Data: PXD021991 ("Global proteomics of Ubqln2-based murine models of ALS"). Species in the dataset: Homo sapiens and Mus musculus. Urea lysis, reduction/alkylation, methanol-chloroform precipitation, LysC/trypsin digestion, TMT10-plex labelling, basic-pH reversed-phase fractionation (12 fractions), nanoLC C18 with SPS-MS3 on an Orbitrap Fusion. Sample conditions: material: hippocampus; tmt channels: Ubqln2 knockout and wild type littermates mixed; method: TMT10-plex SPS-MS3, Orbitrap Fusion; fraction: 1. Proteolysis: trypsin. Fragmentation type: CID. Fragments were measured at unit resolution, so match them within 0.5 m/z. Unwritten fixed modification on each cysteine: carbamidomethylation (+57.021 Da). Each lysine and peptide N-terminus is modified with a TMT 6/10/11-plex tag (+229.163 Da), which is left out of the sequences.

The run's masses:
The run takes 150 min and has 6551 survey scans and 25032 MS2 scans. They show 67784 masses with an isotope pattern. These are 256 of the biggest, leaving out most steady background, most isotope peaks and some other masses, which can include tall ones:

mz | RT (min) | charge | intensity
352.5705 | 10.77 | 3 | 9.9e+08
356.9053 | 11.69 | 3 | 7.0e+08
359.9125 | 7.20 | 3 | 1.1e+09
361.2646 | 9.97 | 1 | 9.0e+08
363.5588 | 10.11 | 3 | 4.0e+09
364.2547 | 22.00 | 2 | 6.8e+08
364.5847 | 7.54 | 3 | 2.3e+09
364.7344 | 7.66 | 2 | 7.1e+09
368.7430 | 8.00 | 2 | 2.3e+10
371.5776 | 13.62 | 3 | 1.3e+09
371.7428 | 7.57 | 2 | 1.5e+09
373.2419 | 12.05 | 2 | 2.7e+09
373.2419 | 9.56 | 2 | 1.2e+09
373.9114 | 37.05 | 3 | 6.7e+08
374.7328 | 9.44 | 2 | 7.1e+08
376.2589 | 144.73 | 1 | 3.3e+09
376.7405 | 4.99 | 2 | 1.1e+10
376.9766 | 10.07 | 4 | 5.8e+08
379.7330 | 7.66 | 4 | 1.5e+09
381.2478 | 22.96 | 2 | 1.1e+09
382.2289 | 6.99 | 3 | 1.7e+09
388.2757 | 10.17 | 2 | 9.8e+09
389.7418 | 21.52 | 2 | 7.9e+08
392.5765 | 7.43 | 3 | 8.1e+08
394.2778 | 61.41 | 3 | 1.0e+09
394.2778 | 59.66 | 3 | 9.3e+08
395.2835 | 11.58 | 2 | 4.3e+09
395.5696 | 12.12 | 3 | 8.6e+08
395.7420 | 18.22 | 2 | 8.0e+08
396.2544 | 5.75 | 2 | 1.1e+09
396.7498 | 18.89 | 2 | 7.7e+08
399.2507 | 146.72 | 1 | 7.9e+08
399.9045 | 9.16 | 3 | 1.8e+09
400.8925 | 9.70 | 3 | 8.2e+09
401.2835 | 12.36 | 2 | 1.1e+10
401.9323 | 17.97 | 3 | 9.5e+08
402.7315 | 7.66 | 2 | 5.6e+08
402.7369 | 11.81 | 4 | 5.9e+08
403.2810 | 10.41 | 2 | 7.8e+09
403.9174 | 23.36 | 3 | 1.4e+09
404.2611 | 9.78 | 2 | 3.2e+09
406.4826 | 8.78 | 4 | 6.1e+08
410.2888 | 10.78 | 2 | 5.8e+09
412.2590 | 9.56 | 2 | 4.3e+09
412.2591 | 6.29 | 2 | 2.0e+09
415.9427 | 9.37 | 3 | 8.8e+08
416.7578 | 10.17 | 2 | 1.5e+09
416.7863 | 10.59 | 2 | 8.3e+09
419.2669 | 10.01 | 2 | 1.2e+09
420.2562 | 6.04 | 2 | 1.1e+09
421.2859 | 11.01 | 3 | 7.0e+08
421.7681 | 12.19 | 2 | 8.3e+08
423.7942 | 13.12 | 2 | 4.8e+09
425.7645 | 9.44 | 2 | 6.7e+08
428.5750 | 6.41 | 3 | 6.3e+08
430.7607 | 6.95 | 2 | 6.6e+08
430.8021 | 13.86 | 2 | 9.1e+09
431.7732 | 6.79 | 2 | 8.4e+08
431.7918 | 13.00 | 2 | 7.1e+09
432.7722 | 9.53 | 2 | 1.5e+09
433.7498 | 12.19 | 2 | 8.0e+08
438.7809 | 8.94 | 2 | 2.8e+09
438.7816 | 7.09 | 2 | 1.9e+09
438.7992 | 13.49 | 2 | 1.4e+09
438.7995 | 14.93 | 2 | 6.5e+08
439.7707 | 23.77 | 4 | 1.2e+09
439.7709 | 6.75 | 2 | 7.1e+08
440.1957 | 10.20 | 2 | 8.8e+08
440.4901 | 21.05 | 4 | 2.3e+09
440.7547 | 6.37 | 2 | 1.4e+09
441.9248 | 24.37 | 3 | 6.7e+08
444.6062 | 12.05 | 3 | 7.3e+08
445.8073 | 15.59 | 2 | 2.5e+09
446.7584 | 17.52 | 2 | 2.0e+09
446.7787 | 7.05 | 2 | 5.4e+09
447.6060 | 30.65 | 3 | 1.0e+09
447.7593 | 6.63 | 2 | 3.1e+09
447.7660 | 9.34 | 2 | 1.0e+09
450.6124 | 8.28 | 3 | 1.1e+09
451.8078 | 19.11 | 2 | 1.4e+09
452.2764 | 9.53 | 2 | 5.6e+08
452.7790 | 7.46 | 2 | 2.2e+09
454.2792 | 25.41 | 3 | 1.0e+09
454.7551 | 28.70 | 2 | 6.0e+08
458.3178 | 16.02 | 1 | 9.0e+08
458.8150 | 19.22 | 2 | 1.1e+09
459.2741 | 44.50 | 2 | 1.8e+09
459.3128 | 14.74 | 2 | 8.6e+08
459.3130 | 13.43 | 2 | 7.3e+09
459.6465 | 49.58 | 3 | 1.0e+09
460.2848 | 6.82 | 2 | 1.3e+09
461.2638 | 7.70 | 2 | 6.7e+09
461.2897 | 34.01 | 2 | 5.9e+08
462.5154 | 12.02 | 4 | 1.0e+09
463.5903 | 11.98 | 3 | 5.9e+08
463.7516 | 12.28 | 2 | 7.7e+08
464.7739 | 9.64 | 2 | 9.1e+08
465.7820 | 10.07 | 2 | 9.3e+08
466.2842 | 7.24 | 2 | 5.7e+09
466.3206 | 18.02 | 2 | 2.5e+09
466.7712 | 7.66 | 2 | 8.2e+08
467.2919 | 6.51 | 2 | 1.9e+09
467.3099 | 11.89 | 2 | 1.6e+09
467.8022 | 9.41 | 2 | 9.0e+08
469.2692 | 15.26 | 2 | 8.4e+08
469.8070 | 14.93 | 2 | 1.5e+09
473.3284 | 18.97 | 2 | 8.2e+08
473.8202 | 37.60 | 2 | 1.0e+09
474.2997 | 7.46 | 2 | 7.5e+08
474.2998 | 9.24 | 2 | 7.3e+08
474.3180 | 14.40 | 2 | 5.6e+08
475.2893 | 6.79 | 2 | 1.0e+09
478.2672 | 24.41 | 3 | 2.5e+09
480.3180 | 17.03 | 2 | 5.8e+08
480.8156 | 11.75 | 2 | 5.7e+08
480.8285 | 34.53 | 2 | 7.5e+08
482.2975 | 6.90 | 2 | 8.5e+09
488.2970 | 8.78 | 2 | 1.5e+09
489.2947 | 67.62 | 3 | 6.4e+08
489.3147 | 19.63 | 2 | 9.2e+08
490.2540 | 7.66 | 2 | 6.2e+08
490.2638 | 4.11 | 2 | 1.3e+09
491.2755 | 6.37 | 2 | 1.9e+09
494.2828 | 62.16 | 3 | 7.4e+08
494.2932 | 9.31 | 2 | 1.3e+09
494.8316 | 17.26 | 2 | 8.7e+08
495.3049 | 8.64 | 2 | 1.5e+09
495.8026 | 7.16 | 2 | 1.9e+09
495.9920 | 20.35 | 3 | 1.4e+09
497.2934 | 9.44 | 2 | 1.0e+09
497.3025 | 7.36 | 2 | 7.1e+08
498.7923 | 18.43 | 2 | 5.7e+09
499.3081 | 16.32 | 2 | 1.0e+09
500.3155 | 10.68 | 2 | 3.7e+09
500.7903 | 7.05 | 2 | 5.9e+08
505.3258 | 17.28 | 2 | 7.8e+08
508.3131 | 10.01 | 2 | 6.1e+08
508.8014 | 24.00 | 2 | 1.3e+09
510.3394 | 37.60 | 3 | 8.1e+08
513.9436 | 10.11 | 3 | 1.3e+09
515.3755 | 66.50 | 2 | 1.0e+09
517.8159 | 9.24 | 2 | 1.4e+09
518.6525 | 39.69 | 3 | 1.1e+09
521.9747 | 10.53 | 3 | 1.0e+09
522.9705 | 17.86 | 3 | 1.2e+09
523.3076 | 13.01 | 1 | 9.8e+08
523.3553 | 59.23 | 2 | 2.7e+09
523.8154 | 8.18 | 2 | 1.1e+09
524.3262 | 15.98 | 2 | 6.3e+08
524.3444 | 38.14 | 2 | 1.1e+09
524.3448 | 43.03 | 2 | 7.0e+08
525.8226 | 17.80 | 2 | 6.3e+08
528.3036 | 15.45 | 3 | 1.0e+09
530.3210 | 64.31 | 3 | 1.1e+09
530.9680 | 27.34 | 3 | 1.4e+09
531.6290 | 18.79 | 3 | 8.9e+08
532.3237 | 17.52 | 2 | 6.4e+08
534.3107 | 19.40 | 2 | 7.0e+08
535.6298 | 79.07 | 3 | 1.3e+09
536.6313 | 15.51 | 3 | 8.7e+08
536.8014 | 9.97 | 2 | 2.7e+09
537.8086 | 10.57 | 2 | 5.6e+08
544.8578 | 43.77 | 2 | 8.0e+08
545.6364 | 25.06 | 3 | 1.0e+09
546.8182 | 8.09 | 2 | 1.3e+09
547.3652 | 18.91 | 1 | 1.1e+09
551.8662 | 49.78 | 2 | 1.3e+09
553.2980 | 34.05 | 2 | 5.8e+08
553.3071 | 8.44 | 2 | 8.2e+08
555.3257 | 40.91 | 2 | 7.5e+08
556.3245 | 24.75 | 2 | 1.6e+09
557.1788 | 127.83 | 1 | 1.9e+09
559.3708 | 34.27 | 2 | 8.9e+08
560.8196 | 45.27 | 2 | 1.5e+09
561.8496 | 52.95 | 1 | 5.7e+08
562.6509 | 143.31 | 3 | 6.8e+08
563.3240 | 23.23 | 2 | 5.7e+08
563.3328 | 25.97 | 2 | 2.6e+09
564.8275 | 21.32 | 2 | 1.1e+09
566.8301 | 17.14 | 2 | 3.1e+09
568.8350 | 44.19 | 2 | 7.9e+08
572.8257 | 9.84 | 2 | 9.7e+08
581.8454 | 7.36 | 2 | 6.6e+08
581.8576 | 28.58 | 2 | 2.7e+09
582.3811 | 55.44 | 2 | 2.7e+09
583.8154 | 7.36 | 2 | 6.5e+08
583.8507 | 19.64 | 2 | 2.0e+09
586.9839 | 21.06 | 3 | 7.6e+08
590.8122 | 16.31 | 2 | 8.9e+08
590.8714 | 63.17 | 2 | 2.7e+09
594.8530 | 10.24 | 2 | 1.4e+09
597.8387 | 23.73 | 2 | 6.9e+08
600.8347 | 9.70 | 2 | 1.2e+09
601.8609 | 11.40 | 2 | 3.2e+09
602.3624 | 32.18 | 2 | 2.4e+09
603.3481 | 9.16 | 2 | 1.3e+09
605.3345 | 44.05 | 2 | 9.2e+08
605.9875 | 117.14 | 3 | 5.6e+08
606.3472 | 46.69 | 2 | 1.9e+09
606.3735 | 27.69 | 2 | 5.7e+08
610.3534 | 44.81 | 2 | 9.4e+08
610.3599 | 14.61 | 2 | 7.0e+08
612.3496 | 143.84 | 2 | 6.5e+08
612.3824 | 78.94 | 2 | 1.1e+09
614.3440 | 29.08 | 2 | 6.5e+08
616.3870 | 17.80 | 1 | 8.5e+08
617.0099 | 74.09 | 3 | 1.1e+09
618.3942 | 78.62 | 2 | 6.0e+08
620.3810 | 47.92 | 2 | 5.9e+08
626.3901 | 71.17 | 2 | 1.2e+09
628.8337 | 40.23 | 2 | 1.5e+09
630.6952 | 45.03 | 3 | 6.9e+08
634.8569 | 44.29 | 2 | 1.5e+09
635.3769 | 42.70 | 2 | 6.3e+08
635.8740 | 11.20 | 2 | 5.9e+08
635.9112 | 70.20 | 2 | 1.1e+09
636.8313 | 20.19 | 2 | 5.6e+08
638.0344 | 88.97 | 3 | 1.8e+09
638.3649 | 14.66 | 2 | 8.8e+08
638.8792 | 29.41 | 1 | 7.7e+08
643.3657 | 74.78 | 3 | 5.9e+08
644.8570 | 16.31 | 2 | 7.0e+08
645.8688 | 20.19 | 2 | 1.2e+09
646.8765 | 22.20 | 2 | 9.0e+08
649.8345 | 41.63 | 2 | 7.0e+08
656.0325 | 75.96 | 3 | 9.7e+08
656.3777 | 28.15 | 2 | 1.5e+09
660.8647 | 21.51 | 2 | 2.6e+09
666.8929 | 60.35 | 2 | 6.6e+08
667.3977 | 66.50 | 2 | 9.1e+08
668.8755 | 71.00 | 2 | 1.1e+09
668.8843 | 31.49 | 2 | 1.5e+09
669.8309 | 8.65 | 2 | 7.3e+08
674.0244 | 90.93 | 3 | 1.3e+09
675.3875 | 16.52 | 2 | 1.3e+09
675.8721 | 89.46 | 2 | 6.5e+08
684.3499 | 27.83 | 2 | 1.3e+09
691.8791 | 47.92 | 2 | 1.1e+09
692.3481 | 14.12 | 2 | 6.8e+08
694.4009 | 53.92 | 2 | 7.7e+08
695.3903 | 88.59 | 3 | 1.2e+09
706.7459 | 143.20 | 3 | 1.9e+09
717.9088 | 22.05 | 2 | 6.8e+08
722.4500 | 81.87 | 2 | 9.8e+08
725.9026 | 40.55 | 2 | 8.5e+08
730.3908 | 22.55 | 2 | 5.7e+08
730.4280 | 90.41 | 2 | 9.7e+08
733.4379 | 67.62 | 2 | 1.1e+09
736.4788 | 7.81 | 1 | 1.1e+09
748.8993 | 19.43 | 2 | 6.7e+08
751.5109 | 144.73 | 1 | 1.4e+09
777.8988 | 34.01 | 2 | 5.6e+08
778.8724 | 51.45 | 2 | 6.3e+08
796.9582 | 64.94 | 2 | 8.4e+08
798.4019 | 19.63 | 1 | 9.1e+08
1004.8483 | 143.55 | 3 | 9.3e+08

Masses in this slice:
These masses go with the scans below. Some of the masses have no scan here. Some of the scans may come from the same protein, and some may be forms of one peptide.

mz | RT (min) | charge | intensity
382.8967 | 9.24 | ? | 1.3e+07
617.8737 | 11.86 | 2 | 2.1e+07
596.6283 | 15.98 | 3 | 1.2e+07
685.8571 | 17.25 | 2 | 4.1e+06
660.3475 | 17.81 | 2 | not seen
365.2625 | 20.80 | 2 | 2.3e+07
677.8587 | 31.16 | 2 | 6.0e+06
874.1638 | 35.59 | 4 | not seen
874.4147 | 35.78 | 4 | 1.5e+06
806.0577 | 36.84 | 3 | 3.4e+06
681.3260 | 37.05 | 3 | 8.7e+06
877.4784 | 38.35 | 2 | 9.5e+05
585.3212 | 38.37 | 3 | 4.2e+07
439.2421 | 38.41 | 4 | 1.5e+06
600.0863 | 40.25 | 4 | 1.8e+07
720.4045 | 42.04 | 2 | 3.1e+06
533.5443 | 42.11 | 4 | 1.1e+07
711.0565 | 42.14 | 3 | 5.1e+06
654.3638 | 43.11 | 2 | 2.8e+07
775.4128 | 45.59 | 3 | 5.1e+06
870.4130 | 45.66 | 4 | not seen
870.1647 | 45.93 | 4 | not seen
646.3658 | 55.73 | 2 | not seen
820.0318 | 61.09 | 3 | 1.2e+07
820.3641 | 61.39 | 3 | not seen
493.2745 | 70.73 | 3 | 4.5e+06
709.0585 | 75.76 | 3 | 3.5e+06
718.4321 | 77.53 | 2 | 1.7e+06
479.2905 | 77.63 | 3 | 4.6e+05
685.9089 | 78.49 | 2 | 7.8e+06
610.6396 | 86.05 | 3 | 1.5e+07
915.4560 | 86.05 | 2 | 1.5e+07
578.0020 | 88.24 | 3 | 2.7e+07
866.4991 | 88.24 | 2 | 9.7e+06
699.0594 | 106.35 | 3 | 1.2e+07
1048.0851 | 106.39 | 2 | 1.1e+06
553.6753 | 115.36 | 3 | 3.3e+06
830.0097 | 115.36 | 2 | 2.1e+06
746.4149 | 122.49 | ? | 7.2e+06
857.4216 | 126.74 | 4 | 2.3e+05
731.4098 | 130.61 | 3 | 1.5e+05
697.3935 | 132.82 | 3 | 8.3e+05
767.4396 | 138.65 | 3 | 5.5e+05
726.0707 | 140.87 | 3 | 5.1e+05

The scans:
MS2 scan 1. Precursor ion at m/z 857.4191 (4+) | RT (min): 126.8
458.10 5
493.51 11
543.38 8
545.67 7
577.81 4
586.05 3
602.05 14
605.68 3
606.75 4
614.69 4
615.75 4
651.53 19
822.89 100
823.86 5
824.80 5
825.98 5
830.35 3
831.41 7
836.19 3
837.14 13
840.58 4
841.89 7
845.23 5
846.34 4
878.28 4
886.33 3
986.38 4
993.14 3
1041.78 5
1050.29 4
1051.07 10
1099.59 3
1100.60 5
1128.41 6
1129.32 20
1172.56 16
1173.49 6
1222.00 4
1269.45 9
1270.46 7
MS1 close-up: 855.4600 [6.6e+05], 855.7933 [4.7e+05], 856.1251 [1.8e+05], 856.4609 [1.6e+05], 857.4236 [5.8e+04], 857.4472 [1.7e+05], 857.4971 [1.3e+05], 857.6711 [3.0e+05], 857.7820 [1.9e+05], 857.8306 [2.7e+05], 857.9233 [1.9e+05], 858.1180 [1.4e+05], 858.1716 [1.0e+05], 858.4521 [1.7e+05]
Suggested sequence: DHVFWAVSGVDDDPNLVHVEAQDLSGGYR
Certainty: 0.90
Peak annotations: 993.14 is y18++ | 493.51 is b6++ | 837.14 is b13++

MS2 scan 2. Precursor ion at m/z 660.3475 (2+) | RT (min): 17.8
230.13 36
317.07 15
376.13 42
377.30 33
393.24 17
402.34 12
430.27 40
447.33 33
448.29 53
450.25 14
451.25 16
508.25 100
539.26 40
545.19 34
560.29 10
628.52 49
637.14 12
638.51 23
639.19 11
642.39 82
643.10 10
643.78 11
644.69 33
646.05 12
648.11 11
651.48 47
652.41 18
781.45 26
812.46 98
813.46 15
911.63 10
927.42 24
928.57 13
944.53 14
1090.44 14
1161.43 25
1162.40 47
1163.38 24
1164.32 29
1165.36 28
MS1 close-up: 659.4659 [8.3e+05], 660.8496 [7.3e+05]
Suggested sequence: YDGSEYK
Certainty: 0.85
Not ruled out: YDDGTYK - 0.10
The evidence is split between these peptides.
Peak annotations under the best match: 376.13 is y1 | 539.26 is y2 | 812.46 is y5 | 927.42 is y6 | 393.24 is b1 | 508.25 is b2 | 781.45 is b5 | 944.53 is b6 | 651.48 is precursor-H2O++ | 813.46 is y5 isotope | 928.57 is y6 isotope

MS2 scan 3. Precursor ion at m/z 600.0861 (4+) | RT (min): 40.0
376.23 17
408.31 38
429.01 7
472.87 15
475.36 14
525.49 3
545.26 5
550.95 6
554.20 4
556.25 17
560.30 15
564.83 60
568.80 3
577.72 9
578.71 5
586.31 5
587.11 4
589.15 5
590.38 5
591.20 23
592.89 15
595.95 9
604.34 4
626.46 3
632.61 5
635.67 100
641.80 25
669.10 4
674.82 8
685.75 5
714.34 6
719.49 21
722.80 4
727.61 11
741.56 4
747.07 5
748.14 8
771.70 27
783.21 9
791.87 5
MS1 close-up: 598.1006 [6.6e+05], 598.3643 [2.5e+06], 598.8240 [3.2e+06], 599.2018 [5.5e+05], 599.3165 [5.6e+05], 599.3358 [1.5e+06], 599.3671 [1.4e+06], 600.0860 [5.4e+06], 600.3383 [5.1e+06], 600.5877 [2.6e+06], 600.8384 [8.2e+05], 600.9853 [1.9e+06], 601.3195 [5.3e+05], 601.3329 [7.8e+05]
Suggested sequence: IKDEPIDTGNHDEVK
Certainty: 0.99
Peak annotations: 376.23 is y1 | 475.36 is y2 | 604.34 is y3 | 719.49 is y4 | 564.83 is y8++ | 727.61 is y11++ | 791.87 is y12++ | 408.31 is b3++ | 472.87 is b4++ | 635.67 is b7++ | 771.70 is b10++ | 641.80 is b13+++ | 674.82 is b14+++ | 595.95 is precursor-H2O++++

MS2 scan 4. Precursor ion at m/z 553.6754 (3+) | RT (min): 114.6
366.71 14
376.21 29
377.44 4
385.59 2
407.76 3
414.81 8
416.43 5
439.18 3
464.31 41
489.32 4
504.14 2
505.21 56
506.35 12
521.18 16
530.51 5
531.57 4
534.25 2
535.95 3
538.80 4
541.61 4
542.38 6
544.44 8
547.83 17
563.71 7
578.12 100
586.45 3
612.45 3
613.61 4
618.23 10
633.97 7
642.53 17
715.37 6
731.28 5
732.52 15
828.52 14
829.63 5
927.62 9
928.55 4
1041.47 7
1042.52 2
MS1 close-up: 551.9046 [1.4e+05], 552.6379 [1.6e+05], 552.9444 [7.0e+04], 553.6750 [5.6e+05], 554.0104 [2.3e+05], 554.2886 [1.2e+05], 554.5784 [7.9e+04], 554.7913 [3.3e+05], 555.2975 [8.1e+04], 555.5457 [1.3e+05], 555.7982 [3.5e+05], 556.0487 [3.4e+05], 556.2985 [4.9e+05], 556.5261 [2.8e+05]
Suggested sequence: TLVDGLVNIEK
Certainty: 0.99
Peak annotations: 376.21 is y1 | 505.21 is y2 | 618.23 is y3 | 732.52 is y4 | 366.71 is y4++ | 828.52 is b6 | 414.81 is b6++ | 927.62 is b7 | 464.31 is b7++ | 1041.47 is b8 | 521.18 is b8++ | 578.12 is b9++ | 642.53 is b10++ | 547.83 is precursor-H2O+++ | 506.35 is y2 isotope | 829.63 is b6 isotope | 928.55 is b7 isotope | 1042.52 is b8 isotope

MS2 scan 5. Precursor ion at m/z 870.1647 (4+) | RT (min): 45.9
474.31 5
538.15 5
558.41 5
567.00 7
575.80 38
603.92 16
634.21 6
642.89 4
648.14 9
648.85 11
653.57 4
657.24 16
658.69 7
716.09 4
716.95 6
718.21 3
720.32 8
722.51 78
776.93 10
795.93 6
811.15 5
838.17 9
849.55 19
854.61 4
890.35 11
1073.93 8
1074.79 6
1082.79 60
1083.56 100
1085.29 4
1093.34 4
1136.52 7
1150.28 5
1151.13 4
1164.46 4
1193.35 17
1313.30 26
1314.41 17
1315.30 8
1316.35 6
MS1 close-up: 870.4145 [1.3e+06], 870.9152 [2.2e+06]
Suggested sequence: MCQASGTQGYPCEGTGEEVKPCSEK
Certainty: 0.99
Peak annotations: 849.55 is y5 | 603.92 is y6++ | 890.35 is y12++ | 1082.79 is y15++ | 722.51 is y15+++ | 1164.46 is y16++ | 1193.35 is y17++ | 720.32 is b4 | 1093.34 is b8 | 1150.28 is b9 | 575.80 is b9++ | 1313.30 is b10 | 657.24 is b10++ | 1136.52 is b19++ | 1073.93 is y15-H2O++ | 776.93 is b12-H2O++ or y16+++ | 1151.13 is b9 isotope | 1314.41 is b10 isotope

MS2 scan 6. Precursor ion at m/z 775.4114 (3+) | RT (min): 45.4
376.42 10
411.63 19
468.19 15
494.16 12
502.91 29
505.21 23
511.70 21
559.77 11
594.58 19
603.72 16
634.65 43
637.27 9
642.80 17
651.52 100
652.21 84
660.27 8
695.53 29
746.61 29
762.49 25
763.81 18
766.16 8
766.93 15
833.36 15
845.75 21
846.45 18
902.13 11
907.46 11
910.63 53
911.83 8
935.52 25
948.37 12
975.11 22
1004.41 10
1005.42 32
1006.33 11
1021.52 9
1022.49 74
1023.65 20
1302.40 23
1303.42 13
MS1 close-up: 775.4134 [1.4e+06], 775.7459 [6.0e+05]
Suggested sequence: HINNNLSPSLGDAQEEK
Certainty: 0.99
Peak annotations: 376.42 is y1 | 505.21 is y2 | 634.65 is y3 | 762.49 is y4 | 833.36 is y5 | 948.37 is y6 | 1005.42 is y7 | 559.77 is y8++ | 652.21 is y10++ | 695.53 is y11++ | 411.63 is b5++ | 935.52 is b6 | 468.19 is b6++ | 1022.49 is b7 | 511.70 is b7++ | 660.27 is b10++ | 746.61 is b12++ | 845.75 is b14++ | 910.63 is b15++ | 975.11 is b16++ | 642.80 is y10-H2O++ | 1004.41 is b7-H2O | 907.46 is a6 | 603.72 is b9++ or y9++ | 1006.33 is y7 isotope | 1023.65 is b7 isotope

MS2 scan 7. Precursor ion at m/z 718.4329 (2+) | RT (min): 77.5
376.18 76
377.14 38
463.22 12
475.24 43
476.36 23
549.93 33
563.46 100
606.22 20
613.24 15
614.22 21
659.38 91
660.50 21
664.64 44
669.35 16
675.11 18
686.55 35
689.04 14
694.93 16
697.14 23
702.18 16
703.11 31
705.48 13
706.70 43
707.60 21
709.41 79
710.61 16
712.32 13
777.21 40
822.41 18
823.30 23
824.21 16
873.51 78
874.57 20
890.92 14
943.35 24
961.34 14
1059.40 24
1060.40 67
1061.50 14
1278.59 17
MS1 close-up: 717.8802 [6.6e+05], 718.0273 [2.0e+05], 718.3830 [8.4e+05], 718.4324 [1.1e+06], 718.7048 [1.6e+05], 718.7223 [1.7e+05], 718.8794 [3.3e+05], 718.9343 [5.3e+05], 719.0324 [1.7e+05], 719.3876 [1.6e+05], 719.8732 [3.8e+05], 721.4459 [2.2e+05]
Suggested sequence: FADTLPVSK
Certainty: 0.99
Peak annotations: 376.18 is y1 | 463.22 is y2 | 659.38 is y4 | 873.51 is y6 | 1059.40 is y8 | 563.46 is b3 | 777.21 is b5 | 1060.40 is b8 | 709.41 is precursor-H2O++ | 660.50 is y4 isotope | 874.57 is y6 isotope | 1061.50 is b8 isotope

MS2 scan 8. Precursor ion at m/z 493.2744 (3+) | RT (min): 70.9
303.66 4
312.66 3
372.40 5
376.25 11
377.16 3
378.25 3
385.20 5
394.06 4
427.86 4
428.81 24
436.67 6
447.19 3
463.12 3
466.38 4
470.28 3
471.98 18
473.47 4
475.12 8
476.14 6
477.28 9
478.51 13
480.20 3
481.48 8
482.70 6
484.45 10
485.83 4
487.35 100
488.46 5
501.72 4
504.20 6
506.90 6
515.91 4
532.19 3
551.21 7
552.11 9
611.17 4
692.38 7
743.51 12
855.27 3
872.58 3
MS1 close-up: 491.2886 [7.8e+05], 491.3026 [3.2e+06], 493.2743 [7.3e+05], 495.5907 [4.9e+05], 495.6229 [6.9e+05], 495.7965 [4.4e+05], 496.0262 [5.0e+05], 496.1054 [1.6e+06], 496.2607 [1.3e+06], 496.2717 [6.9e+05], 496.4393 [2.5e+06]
Suggested sequence: M[+15.9949]QTFFTTK
Certainty: 0.65
Peak annotations: 376.25 is y1 | 477.28 is y2 | 872.58 is y5 | 552.11 is b7++ | 478.51 is y6-H2O++

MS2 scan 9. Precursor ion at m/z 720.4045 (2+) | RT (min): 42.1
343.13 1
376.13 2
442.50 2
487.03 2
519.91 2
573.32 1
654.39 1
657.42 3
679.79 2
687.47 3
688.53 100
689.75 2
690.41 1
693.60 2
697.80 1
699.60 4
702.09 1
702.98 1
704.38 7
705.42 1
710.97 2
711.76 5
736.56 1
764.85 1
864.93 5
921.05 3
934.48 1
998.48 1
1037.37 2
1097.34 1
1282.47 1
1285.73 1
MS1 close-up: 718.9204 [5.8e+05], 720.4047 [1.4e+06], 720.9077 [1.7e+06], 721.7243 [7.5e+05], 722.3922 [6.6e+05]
Suggested sequence: LVMNTM[+15.9949]EK
Certainty: 0.90
Peak annotations: 687.47 is b4

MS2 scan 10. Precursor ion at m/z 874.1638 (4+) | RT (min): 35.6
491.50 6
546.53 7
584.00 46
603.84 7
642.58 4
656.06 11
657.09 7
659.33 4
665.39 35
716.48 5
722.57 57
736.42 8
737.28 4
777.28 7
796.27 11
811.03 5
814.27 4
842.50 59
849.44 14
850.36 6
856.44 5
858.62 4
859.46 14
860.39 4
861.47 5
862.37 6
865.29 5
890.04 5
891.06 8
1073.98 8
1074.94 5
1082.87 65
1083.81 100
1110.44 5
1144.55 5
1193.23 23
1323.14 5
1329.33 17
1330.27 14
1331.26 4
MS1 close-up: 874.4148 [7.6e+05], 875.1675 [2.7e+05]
Compared with scan 5, this peptide measures about 16.00 Da heavier. The peaks in common include scan 5's y5, y6++, y12++, y15++, y15+++ and y17++. Shifted by that mass, divided by the ion's charge: scan 5's b4 to 736.42, b9++ to 584.00, b10 to 1329.33, b19++ to 1144.55.
Suggested sequence: M[+15.9949]CQASGTQGYPCEGTGEEVKPCSEK
Certainty: 0.90
Peak annotations: 849.44 is y5 | 603.84 is y6++ | 811.03 is y10++ | 861.47 is y11++ | 890.04 is y12++ | 1082.87 is y15++ | 722.57 is y15+++ | 1193.23 is y17++ | 891.06 is y20+++ | 665.39 is b3 | 736.42 is b4 | 584.00 is b9++ | 1329.33 is b10 | 858.62 is b13++ | 1144.55 is b19++ | 1323.14 is b20++ | 862.37 is b6-H2O | 737.28 is b4 isotope | 850.36 is y5 isotope | 1330.27 is b10 isotope

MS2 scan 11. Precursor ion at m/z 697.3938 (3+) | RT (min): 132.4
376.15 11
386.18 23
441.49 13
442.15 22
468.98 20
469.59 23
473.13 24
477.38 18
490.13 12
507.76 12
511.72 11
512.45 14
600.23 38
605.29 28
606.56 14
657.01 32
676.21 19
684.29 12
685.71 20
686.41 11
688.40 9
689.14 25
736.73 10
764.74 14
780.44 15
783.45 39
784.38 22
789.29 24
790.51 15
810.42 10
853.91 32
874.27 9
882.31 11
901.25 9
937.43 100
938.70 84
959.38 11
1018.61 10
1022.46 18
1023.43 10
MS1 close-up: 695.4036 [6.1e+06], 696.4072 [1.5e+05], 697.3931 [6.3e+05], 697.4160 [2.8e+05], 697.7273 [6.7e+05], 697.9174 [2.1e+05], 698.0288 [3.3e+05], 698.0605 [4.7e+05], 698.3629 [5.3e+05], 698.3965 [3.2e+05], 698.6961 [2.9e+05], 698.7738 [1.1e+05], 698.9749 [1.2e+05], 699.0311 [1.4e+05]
Suggested sequence: IPEDVVASLPLCHAALR
Certainty: 0.90
Peak annotations: 937.43 is y8 | 605.29 is y11++ | 684.29 is b4 | 783.45 is b5 | 469.59 is y8++ or y13+++ | 784.38 is b5 isotope

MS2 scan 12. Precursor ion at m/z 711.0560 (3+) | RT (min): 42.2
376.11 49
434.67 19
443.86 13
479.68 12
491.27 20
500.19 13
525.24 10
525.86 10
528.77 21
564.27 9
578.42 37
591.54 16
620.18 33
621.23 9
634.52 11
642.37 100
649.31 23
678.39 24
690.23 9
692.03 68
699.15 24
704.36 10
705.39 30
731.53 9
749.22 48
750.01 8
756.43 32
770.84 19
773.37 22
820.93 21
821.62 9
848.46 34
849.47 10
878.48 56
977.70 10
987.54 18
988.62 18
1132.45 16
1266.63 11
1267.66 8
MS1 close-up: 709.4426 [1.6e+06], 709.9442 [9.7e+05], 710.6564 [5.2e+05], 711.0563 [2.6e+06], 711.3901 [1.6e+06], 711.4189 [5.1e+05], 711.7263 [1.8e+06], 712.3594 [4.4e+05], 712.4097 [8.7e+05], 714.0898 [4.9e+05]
Suggested sequence: REFHSIGVQVEEDK
Certainty: 0.99
Peak annotations: 376.11 is y1 | 620.18 is y3 | 749.22 is y4 | 848.46 is y5 | 1132.45 is y8 | 443.86 is b5++ | 500.19 is b6++ | 528.77 is b7++ | 578.42 is b8++ | 642.37 is b9++ | 692.03 is b10++ | 756.43 is b11++ | 820.93 is b12++ | 878.48 is b13++ | 491.27 is y2 or b6-H2O++ | 621.23 is y3 isotope | 849.47 is y5 isotope

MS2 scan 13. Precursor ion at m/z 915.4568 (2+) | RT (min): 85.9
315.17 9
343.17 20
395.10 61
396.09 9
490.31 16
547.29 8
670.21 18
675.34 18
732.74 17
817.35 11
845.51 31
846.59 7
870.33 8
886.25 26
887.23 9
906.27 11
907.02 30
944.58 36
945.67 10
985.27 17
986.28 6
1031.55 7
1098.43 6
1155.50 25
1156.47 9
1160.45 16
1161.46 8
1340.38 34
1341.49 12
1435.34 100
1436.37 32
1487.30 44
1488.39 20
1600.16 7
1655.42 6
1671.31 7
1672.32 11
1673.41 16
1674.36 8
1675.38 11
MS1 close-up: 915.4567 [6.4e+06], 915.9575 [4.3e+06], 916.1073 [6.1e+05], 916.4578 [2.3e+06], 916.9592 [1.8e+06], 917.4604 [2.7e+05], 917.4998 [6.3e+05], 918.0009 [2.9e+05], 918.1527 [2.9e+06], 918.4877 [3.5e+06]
Suggested sequence: LFGQGLVSECDYGR
Certainty: 0.99
Peak annotations: 395.10 is y3 | 670.21 is y5 | 886.25 is y7 | 985.27 is y8 | 1098.43 is y9 | 1155.50 is y10 | 1340.38 is y12 | 1487.30 is y13 | 343.17 is b1 | 490.31 is b2 | 547.29 is b3 | 675.34 is b4 | 845.51 is b6 | 944.58 is b7 | 1031.55 is b8 | 1160.45 is b9 | 1435.34 is b11 | 315.17 is a1 | 817.35 is a6 | 906.27 is precursor-H2O++ | 396.09 is y3 isotope | 846.59 is b6 isotope | 887.23 is y7 isotope | 945.67 is b7 isotope | 986.28 is y8 isotope | 1156.47 is y10 isotope | 1161.46 is b9 isotope | 1341.49 is y12 isotope | 1436.37 is b11 isotope | 1488.39 is y13 isotope

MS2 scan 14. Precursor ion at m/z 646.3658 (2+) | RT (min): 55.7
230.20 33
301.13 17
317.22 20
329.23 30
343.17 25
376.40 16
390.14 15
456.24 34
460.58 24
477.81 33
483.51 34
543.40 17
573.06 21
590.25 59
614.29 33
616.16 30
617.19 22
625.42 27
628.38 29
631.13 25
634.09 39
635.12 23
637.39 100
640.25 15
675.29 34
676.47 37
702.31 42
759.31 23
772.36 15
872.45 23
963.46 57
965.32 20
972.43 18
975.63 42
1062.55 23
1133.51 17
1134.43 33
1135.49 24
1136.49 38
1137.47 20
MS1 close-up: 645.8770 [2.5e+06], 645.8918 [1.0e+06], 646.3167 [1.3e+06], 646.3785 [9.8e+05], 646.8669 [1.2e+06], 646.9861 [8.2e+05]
Suggested sequence: VMLEGISASR
Certainty: 0.99
Peak annotations: 590.25 is y6 | 963.46 is y9 | 329.23 is b1 | 702.31 is b4 | 759.31 is b5 | 872.45 is b6 | 301.13 is a1 | 637.39 is precursor-H2O++

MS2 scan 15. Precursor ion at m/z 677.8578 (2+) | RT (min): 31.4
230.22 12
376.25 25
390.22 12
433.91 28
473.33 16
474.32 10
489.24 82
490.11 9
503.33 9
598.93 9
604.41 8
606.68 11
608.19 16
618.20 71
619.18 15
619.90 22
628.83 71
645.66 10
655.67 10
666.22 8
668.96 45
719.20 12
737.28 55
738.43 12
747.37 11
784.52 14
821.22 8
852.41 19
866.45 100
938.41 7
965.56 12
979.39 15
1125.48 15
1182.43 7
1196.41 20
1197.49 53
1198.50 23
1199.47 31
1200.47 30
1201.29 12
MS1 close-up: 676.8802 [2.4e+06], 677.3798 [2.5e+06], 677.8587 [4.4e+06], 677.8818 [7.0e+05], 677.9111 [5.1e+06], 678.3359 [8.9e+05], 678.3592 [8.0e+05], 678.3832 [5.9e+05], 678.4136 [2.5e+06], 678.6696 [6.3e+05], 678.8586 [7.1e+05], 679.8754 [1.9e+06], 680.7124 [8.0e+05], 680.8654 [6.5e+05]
Suggested sequence: CIDETMK
Certainty: 0.99
Peak annotations: 376.25 is y1 | 608.19 is y3 | 737.28 is y4 | 852.41 is y5 | 965.56 is y6 | 390.22 is b1 | 503.33 is b2 | 618.20 is b3 | 747.37 is b4 | 979.39 is b6 | 489.24 is y2-H2O | 668.96 is precursor-H2O++ | 490.11 is y2-H2O isotope | 619.18 is b3 isotope | 738.43 is y4 isotope

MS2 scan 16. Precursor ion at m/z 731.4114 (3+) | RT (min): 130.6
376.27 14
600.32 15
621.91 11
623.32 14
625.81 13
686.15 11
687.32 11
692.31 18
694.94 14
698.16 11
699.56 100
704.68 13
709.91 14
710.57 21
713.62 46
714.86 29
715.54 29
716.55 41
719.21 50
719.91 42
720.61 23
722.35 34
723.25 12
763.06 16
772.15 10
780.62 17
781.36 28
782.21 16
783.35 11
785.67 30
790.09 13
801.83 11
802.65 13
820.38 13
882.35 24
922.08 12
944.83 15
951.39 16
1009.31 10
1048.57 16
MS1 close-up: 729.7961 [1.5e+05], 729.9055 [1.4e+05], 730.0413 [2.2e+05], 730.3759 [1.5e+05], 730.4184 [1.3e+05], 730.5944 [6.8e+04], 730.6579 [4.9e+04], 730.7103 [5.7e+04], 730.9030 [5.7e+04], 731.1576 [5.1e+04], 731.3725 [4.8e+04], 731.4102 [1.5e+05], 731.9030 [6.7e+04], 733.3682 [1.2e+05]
Suggested sequence: TVVAPSTEGGLNLTSTFLR
Certainty: 0.90
Peak annotations: 623.32 is y5 | 951.39 is y8 | 704.68 is y13++ | 882.35 is y17++ | 600.32 is b4 | 785.67 is b14++

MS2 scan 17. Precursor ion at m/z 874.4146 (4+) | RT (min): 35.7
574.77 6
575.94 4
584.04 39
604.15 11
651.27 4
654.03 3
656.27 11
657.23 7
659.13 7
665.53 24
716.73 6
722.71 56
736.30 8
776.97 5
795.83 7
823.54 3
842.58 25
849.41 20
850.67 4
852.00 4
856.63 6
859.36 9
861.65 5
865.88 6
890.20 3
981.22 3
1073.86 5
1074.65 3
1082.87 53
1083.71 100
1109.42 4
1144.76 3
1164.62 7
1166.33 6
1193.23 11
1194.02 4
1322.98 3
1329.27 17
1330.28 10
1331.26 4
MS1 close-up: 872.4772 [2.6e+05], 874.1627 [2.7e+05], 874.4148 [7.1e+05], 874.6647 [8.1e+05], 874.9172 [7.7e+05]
Suggested sequence: M[+15.9949]CQASGTQGYPCEGTGEEVKPCSEK isolated at M+1
Certainty: 0.90
Peak annotations: 849.41 is y5 | 604.15 is y6++ | 861.65 is y11++ | 890.20 is y12++ | 1082.87 is y15++ | 722.71 is y15+++ | 1164.62 is y16++ | 1193.23 is y17++ | 736.30 is b4 | 1109.42 is b8 | 1166.33 is b9 | 584.04 is b9++ | 1329.27 is b10 | 1322.98 is b20++ | 665.53 is b10++ or b3 | 1330.28 is b10 isotope

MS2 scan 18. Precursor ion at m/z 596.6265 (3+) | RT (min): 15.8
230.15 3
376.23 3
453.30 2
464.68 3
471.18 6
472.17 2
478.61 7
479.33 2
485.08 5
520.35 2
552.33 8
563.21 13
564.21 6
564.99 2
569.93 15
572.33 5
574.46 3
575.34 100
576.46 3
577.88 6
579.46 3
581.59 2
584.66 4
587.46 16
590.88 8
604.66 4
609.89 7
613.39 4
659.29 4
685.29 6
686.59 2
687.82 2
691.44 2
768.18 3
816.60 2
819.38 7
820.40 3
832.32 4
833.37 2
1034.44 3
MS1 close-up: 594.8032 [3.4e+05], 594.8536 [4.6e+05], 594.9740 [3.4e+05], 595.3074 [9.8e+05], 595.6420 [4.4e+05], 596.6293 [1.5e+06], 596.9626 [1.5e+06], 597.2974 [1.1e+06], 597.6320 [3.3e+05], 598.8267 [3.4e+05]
Suggested sequence: FADQQHM[+15.9949]DVGPAAR
Certainty: 0.99
Peak annotations: 471.18 is y5 | 685.29 is y7 | 832.32 is y8 | 485.08 is y9++ | 613.39 is y11++ | 563.21 is b3 | 691.44 is b4 | 819.38 is b5 | 609.89 is b8++ | 659.29 is b9++ | 472.17 is y5 isotope | 564.21 is b3 isotope | 820.40 is b5 isotope | 833.37 is y8 isotope

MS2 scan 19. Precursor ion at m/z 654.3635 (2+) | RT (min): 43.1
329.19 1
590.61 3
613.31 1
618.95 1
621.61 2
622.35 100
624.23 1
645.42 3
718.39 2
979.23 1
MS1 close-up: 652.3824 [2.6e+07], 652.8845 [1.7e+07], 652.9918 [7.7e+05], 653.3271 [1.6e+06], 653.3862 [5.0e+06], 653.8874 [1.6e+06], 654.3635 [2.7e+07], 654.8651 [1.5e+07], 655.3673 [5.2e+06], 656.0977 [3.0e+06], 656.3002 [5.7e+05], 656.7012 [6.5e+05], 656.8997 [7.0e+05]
Suggested sequence: VM[+15.9949]LEGISASR
Certainty: 0.60
Peak annotations: 329.19 is b1 | 718.39 is b4 | 645.42 is precursor-H2O++

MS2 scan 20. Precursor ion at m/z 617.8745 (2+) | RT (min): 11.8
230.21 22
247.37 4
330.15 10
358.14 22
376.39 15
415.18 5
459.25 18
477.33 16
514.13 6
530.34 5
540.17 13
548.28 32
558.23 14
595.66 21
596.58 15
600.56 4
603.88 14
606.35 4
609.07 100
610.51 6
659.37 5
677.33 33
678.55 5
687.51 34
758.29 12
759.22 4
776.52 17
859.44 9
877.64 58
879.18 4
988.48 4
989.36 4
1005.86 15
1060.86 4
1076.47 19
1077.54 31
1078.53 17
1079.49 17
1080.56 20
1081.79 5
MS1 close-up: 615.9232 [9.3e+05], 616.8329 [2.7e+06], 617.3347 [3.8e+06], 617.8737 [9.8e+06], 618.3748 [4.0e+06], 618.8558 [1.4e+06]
Suggested sequence: QTVEATK
Certainty: 0.99
Peak annotations: 376.39 is y1 | 477.33 is y2 | 548.28 is y3 | 677.33 is y4 | 776.52 is y5 | 877.64 is y6 | 358.14 is b1 | 459.25 is b2 | 558.23 is b3 | 687.51 is b4 | 758.29 is b5 | 859.44 is b6 | 540.17 is b3-H2O | 330.15 is a1 | 609.07 is precursor-H2O++ | 759.22 is b5 isotope

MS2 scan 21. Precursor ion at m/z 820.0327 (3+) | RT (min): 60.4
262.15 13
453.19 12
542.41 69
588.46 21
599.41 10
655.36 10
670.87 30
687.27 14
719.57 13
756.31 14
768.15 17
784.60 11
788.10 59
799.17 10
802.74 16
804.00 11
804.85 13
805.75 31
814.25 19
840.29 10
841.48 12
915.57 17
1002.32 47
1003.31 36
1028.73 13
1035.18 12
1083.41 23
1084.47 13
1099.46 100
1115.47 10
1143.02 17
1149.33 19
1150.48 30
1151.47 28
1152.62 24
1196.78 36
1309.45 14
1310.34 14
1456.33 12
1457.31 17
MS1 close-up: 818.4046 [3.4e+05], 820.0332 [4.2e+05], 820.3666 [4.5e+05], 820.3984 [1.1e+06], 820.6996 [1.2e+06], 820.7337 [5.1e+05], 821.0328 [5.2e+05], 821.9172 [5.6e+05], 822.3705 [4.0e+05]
Suggested sequence: TCEGYNEIIFPHCACDSR
Certainty: 0.90
Peak annotations: 262.15 is y2 | 768.15 is y6 | 1002.32 is y8 | 1149.33 is y9 | 840.29 is b5 | 1083.41 is b7 | 542.41 is b7++ | 1309.45 is b9 | 655.36 is b9++ | 1099.46 is b16++ | 453.19 is y7++ or y11-H2O+++ | 814.25 is precursor-H2O+++ | 1003.31 is y8 isotope | 1084.47 is b7 isotope | 1310.34 is b9 isotope

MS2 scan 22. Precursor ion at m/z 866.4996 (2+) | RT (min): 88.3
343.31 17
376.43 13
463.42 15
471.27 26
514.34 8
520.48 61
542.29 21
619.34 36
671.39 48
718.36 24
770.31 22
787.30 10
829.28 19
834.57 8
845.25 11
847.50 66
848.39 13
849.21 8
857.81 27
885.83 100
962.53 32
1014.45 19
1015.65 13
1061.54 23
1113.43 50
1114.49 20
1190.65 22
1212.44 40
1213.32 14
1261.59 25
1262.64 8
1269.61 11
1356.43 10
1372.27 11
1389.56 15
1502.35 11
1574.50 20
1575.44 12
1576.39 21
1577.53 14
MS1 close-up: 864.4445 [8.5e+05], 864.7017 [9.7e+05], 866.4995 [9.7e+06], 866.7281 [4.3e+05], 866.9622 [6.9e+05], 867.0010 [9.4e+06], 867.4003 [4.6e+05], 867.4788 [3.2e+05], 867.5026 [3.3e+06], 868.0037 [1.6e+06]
Suggested sequence: LQAEVDEVVGSK
Certainty: 0.99
Peak annotations: 376.43 is y1 | 463.42 is y2 | 520.48 is y3 | 619.34 is y4 | 718.36 is y5 | 847.50 is y6 | 962.53 is y7 | 1061.54 is y8 | 1190.65 is y9 | 1261.59 is y10 | 1389.56 is y11 | 343.31 is b1 | 471.27 is b2 | 542.29 is b3 | 671.39 is b4 | 770.31 is b5 | 1014.45 is b7 | 1113.43 is b8 | 1212.44 is b9 | 1269.61 is b10 | 1356.43 is b11 | 514.34 is a3 | 848.39 is y6 isotope | 1015.65 is b7 isotope | 1114.49 is b8 isotope | 1213.32 is b9 isotope | 1262.64 is y10 isotope

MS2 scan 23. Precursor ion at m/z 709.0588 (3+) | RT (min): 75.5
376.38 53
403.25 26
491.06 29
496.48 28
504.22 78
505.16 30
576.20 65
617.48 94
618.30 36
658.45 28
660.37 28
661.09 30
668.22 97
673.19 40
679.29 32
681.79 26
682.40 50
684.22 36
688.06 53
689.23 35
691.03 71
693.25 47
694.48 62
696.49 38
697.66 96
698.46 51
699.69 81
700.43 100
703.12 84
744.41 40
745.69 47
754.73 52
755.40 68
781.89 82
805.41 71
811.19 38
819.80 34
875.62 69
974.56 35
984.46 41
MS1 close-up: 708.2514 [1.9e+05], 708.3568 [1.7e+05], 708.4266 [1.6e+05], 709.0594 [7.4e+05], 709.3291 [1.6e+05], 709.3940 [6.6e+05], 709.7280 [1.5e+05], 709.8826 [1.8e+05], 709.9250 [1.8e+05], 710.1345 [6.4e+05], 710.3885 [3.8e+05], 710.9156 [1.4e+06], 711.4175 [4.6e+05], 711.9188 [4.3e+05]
Suggested sequence: EPLVHWCTQQLQK
Certainty: 0.99
Peak annotations: 376.38 is y1 | 504.22 is y2 | 617.48 is y3 | 974.56 is y6 | 661.09 is y8++ | 805.41 is b5 | 403.25 is b5++ | 496.48 is b6++ | 576.20 is b7++ | 691.03 is b9++ | 754.73 is b10++ | 875.62 is b12++ | 681.79 is b9-H2O++ | 703.12 is precursor-H2O+++ | 505.16 is y2 isotope | 618.30 is y3 isotope

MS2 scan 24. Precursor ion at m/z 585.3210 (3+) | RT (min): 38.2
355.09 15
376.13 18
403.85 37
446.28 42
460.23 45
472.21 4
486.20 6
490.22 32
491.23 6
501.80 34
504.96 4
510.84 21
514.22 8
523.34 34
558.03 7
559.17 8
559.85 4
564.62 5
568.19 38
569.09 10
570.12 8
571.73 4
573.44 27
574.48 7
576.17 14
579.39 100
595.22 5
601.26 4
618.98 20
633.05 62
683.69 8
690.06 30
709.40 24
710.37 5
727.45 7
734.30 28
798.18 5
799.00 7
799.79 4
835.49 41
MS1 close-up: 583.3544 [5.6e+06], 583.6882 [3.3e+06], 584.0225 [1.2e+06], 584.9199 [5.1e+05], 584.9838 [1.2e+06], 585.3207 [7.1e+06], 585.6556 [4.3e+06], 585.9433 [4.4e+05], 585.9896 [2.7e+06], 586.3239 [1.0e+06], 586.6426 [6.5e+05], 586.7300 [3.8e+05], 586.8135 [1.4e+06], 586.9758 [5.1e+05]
Suggested sequence: LHDNPLTDENK
Certainty: 0.99
Peak annotations: 376.13 is y1 | 490.22 is y2 | 734.30 is y4 | 835.49 is y5 | 523.34 is y7++ | 595.22 is b3 | 709.40 is b4 | 355.09 is b4++ | 403.85 is b5++ | 460.23 is b6++ | 510.84 is b7++ | 568.19 is b8++ | 633.05 is b9++ | 690.06 is b10++ | 472.21 is y2-H2O | 601.26 is y3-H2O | 514.22 is y7-H2O++ | 559.17 is b8-H2O++ | 579.39 is precursor-H2O+++ | 491.23 is y2 isotope | 710.37 is b4 isotope

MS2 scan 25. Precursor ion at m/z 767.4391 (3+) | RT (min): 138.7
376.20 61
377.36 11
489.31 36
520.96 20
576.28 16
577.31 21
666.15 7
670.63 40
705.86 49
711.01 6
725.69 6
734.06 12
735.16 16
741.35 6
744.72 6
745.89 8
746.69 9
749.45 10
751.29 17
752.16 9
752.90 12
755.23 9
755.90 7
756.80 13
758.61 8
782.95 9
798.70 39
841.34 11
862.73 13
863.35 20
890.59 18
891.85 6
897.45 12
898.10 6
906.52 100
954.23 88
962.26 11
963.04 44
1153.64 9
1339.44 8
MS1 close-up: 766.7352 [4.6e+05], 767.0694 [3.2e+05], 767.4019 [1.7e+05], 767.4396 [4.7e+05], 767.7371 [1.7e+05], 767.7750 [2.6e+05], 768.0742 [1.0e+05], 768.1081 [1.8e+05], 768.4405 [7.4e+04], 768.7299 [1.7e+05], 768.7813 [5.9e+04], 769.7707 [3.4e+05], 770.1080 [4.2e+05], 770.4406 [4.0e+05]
Suggested sequence: EQAVAIQALWAGGAESLK
Certainty: 0.99
Peak annotations: 376.20 is y1 | 489.31 is y2 | 576.28 is y3 | 890.59 is y7 | 666.15 is y11++ | 841.34 is b6 | 520.96 is b8++ | 1153.64 is b9 | 577.31 is b9++ | 670.63 is b10++ | 705.86 is b11++ | 798.70 is b14++ | 906.52 is b16++ | 963.04 is b17++ | 897.45 is b16-H2O++ | 954.23 is b17-H2O++ | 377.36 is y1 isotope

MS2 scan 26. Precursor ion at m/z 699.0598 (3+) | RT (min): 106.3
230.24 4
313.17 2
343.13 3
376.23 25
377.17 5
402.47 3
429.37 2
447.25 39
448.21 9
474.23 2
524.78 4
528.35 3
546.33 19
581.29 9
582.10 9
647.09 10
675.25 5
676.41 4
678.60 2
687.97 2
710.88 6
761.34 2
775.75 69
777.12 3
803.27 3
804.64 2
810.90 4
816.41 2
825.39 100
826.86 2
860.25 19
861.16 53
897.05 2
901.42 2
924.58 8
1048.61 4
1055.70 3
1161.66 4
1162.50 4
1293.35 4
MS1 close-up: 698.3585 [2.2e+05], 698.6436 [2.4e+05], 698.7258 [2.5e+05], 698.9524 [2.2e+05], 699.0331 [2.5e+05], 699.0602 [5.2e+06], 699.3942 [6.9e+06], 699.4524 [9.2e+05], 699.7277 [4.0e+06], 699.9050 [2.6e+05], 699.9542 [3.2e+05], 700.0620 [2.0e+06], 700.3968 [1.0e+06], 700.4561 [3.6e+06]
Suggested sequence: NLTTNQFLMQEVAK
Certainty: 0.99
Peak annotations: 376.23 is y1 | 447.25 is y2 | 546.33 is y3 | 675.25 is y4 | 901.42 is b6 | 1048.61 is b7 | 1161.66 is b8 | 581.29 is b8++ | 647.09 is b9++ | 710.88 is b10++ | 775.75 is b11++ | 825.39 is b12++ | 860.25 is b13++ | 528.35 is y3-H2O | 810.90 is y12-H2O++ | 377.17 is y1 isotope | 448.21 is y2 isotope

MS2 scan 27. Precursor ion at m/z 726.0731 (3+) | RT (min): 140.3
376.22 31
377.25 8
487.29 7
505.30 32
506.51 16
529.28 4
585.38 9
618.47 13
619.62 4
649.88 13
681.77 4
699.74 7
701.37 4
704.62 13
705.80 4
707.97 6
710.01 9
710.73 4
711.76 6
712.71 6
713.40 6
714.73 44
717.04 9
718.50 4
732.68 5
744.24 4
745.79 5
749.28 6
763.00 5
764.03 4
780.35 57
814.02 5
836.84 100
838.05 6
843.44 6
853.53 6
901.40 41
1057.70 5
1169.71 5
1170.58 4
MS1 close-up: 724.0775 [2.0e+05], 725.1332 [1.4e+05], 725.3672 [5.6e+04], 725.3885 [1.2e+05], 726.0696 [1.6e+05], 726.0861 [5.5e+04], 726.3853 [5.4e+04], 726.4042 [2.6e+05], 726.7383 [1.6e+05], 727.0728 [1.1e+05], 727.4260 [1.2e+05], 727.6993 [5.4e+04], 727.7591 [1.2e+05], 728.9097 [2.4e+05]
Suggested sequence: VSQNGDILIEEMIEK
Certainty: 0.90
Peak annotations: 376.22 is y1 | 505.30 is y2 | 618.47 is y3 | 749.28 is y4 | 1169.71 is b9 | 585.38 is b9++ | 649.88 is b10++ | 714.73 is b11++ | 780.35 is b12++ | 836.84 is b13++ | 901.40 is b14++ | 487.29 is y2-H2O | 377.25 is y1 isotope | 619.62 is y3 isotope | 1170.58 is b9 isotope

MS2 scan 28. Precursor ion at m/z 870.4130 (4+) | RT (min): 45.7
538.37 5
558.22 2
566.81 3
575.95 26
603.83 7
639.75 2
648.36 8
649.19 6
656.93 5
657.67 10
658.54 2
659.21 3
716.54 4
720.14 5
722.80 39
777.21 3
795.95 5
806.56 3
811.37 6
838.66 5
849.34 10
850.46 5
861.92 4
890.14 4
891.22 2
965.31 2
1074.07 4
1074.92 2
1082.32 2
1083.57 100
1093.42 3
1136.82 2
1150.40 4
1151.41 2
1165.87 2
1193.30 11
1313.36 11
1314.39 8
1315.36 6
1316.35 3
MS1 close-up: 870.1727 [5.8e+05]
Suggested sequence: MCQASGTQGYPCEGTGEEVKPCSEK isolated at M+1
Certainty: 0.25
Peak annotations: 849.34 is y5 | 603.83 is y6++ | 722.80 is y15+++ | 1193.30 is y17++ | 720.14 is b4 | 965.31 is b7 | 1093.42 is b8 | 1150.40 is b9 | 575.95 is b9++ | 1313.36 is b10 | 657.67 is b10++ | 1151.41 is b9 isotope | 1314.39 is b10 isotope

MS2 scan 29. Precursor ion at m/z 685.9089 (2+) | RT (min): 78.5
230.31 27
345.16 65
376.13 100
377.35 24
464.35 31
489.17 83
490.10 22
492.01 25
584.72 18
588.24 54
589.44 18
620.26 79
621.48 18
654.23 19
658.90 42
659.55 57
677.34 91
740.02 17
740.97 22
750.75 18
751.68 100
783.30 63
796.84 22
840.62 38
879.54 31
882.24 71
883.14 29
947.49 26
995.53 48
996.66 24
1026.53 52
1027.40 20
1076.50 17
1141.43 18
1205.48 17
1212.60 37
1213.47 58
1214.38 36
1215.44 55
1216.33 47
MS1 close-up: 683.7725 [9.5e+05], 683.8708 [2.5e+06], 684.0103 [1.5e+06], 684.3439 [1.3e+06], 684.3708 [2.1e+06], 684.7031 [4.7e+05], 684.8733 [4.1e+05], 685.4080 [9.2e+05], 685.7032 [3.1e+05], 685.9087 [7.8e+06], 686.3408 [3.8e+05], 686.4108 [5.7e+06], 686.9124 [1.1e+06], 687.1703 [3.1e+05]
Suggested sequence: DFQYVLK
Certainty: 0.99
Peak annotations: 376.13 is y1 | 489.17 is y2 | 588.24 is y3 | 751.68 is y4 | 879.54 is y5 | 1026.53 is y6 | 345.16 is b1 | 492.01 is b2 | 620.26 is b3 | 783.30 is b4 | 882.24 is b5 | 995.53 is b6 | 464.35 is a2 | 490.10 is y2 isotope | 589.44 is y3 isotope | 883.14 is b5 isotope | 996.66 is b6 isotope | 1027.40 is y6 isotope

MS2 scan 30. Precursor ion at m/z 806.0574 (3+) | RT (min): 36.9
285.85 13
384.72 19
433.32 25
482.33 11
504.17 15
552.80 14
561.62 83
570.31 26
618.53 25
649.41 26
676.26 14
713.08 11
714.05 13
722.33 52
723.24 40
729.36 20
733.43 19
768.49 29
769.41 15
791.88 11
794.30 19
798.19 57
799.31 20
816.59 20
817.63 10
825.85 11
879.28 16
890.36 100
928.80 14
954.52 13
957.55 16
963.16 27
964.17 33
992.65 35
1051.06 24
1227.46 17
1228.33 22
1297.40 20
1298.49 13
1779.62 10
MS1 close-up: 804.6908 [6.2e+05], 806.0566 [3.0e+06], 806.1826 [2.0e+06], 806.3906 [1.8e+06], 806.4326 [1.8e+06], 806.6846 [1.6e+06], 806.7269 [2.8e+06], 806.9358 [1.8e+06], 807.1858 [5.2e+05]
Suggested sequence: GYQGYPGGDYGGGPQDGGAGK
Certainty: 0.90
Peak annotations: 433.32 is y2 | 504.17 is y3 | 561.62 is y4 | 618.53 is y5 | 733.43 is y6 | 798.19 is b5 | 928.80 is b17++ | 992.65 is b19++ | 799.31 is b5 isotope

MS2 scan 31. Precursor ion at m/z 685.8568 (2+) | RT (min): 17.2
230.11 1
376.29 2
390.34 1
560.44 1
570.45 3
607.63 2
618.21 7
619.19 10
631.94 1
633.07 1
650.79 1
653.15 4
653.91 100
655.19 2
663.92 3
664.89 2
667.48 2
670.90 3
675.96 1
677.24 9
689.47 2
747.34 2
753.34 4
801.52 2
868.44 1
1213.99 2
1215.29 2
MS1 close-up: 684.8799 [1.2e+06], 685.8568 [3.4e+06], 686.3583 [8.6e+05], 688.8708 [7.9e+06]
Compared with scan 15, the neutral mass is about 16.00 Da heavier. The peaks in common include scan 15's b3, b4 and y1. Moved by the same mass: scan 15's y4 to 753.34.
Suggested sequence: CIDETM[+15.9949]K
Certainty: 0.90
Peak annotations: 376.29 is y1 | 753.34 is y4 | 618.21 is b3 | 747.34 is b4

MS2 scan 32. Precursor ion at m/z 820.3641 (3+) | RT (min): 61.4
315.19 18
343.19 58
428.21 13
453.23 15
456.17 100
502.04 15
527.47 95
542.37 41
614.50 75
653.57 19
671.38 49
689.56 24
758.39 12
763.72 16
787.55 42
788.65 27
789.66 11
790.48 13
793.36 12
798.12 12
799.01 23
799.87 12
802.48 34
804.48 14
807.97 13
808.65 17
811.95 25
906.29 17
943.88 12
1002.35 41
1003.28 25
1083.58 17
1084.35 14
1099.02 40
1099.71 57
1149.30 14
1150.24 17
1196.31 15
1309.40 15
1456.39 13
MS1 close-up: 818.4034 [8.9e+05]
Suggested sequence: TCEGYNEIIFPHCACDSR isolated at M+1
Certainty: 0.40
Peak annotations: 1002.35 is y8 | 1149.30 is y9 | 1083.58 is b7 | 542.37 is b7++ | 1196.31 is b8 | 1309.40 is b9 | 1099.02 is b16++ | 453.23 is y7++ or y11-H2O+++ | 1003.28 is y8 isotope

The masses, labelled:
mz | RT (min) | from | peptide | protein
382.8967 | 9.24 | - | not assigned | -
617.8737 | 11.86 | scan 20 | QTVEATK | Syne1
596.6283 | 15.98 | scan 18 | FADQQHM[+15.9949]DVGPAAR | Dlgap3
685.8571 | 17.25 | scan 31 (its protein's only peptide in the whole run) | CIDETM[+15.9949]K | Rasa3 (rests on one peptide)
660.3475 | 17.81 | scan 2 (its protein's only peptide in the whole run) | YDGSEYK | Ireb2 (rests on one peptide)
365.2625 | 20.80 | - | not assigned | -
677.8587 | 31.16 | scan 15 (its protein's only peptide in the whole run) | CIDETMK | Rasa3 (rests on one peptide)
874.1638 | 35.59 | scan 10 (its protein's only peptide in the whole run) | M[+15.9949]CQASGTQGYPCEGTGEEVKPCSEK | Adgrb2 (rests on one peptide)
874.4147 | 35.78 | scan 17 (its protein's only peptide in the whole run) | M[+15.9949]CQASGTQGYPCEGTGEEVKPCSEK isolated at M+1 | Adgrb2 (rests on one peptide)
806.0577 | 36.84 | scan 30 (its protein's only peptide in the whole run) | GYQGYPGGDYGGGPQDGGAGK | Arid1a (rests on one peptide)
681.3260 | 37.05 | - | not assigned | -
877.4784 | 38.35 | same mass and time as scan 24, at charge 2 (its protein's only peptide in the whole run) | LHDNPLTDENK | Naa15 (rests on one peptide)
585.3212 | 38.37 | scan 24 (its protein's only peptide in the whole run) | LHDNPLTDENK | Naa15 (rests on one peptide)
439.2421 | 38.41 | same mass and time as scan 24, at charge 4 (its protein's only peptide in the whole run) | LHDNPLTDENK | Naa15 (rests on one peptide)
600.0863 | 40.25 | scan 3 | IKDEPIDTGNHDEVK | Syne1
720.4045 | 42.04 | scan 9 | LVMNTM[+15.9949]EK | Unc13a
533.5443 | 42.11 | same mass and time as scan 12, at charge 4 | REFHSIGVQVEEDK | Dlgap3
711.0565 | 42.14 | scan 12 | REFHSIGVQVEEDK | Dlgap3
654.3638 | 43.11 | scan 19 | VM[+15.9949]LEGISASR (uncertain) | Cyp46a1, if the peptide is right
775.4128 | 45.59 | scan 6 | HINNNLSPSLGDAQEEK | Fam171b
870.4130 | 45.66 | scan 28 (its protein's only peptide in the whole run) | MCQASGTQGYPCEGTGEEVKPCSEK isolated at M+1 (only a guess) | Adgrb2, if the peptide is right (rests on one peptide)
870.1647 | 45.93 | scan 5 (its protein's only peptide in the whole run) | MCQASGTQGYPCEGTGEEVKPCSEK | Adgrb2 (rests on one peptide)
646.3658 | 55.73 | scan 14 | VMLEGISASR | Cyp46a1
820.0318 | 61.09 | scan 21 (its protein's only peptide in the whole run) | TCEGYNEIIFPHCACDSR | Snx27 (rests on one peptide)
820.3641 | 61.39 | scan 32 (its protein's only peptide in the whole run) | TCEGYNEIIFPHCACDSR isolated at M+1 (only a guess) | Snx27, if the peptide is right (rests on one peptide)
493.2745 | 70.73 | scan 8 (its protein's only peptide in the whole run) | M[+15.9949]QTFFTTK (uncertain) | Slc24a4, if the peptide is right (rests on one peptide)
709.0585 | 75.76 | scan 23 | EPLVHWCTQQLQK | Trip4
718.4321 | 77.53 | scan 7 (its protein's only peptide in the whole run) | FADTLPVSK | Mdm1 (rests on one peptide)
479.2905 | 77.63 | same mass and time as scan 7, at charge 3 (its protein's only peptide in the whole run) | FADTLPVSK | Mdm1 (rests on one peptide)
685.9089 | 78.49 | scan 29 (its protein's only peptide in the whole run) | DFQYVLK | Olfm3 (rests on one peptide)
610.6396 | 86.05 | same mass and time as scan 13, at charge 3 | LFGQGLVSECDYGR | Cyp46a1
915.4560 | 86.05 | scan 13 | LFGQGLVSECDYGR | Cyp46a1
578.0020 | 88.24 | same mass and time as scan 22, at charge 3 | LQAEVDEVVGSK | Cyp46a1
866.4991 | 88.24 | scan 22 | LQAEVDEVVGSK | Cyp46a1
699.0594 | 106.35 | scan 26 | NLTTNQFLMQEVAK | Fam120c
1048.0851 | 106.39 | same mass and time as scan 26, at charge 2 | NLTTNQFLMQEVAK | Fam120c
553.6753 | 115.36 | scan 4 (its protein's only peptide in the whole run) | TLVDGLVNIEK | Rapgefl1 (rests on one peptide)
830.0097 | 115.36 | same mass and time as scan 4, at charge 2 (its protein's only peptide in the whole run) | TLVDGLVNIEK | Rapgefl1 (rests on one peptide)
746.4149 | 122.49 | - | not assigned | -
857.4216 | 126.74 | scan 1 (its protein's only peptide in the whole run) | DHVFWAVSGVDDDPNLVHVEAQDLSGGYR | Sorcs2 (rests on one peptide)
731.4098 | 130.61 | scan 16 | TVVAPSTEGGLNLTSTFLR | Ptgds
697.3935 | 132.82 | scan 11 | IPEDVVASLPLCHAALR | Syne1
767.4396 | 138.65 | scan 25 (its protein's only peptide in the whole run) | EQAVAIQALWAGGAESLK | Ephb6 (rests on one peptide)
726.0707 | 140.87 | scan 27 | VSQNGDILIEEMIEK | Syne1

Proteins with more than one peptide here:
- Scans 3, 11, 20 and 27: 4 peptides of Nesprin-1 (Syne1, Q6ZWR6). These scans cover residues 1150-1164, 1887-1893, 5696-5712 and 7806-7820 of its 8799 residues.
- Scans 12 and 18: 2 peptides of Disks large-associated protein 3 (Dlgap3, Q6PFD5). These scans cover residues 17-30 and 651-664 of its 977 residues.
- Scans 13, 14 and 22: 3 peptides of Cholesterol 24-hydroxylase (Cyp46a1, Q9WVK8). These scans cover residues 120-133, 217-226 and 328-339 of its 500 residues. Scan 19 may belong here too.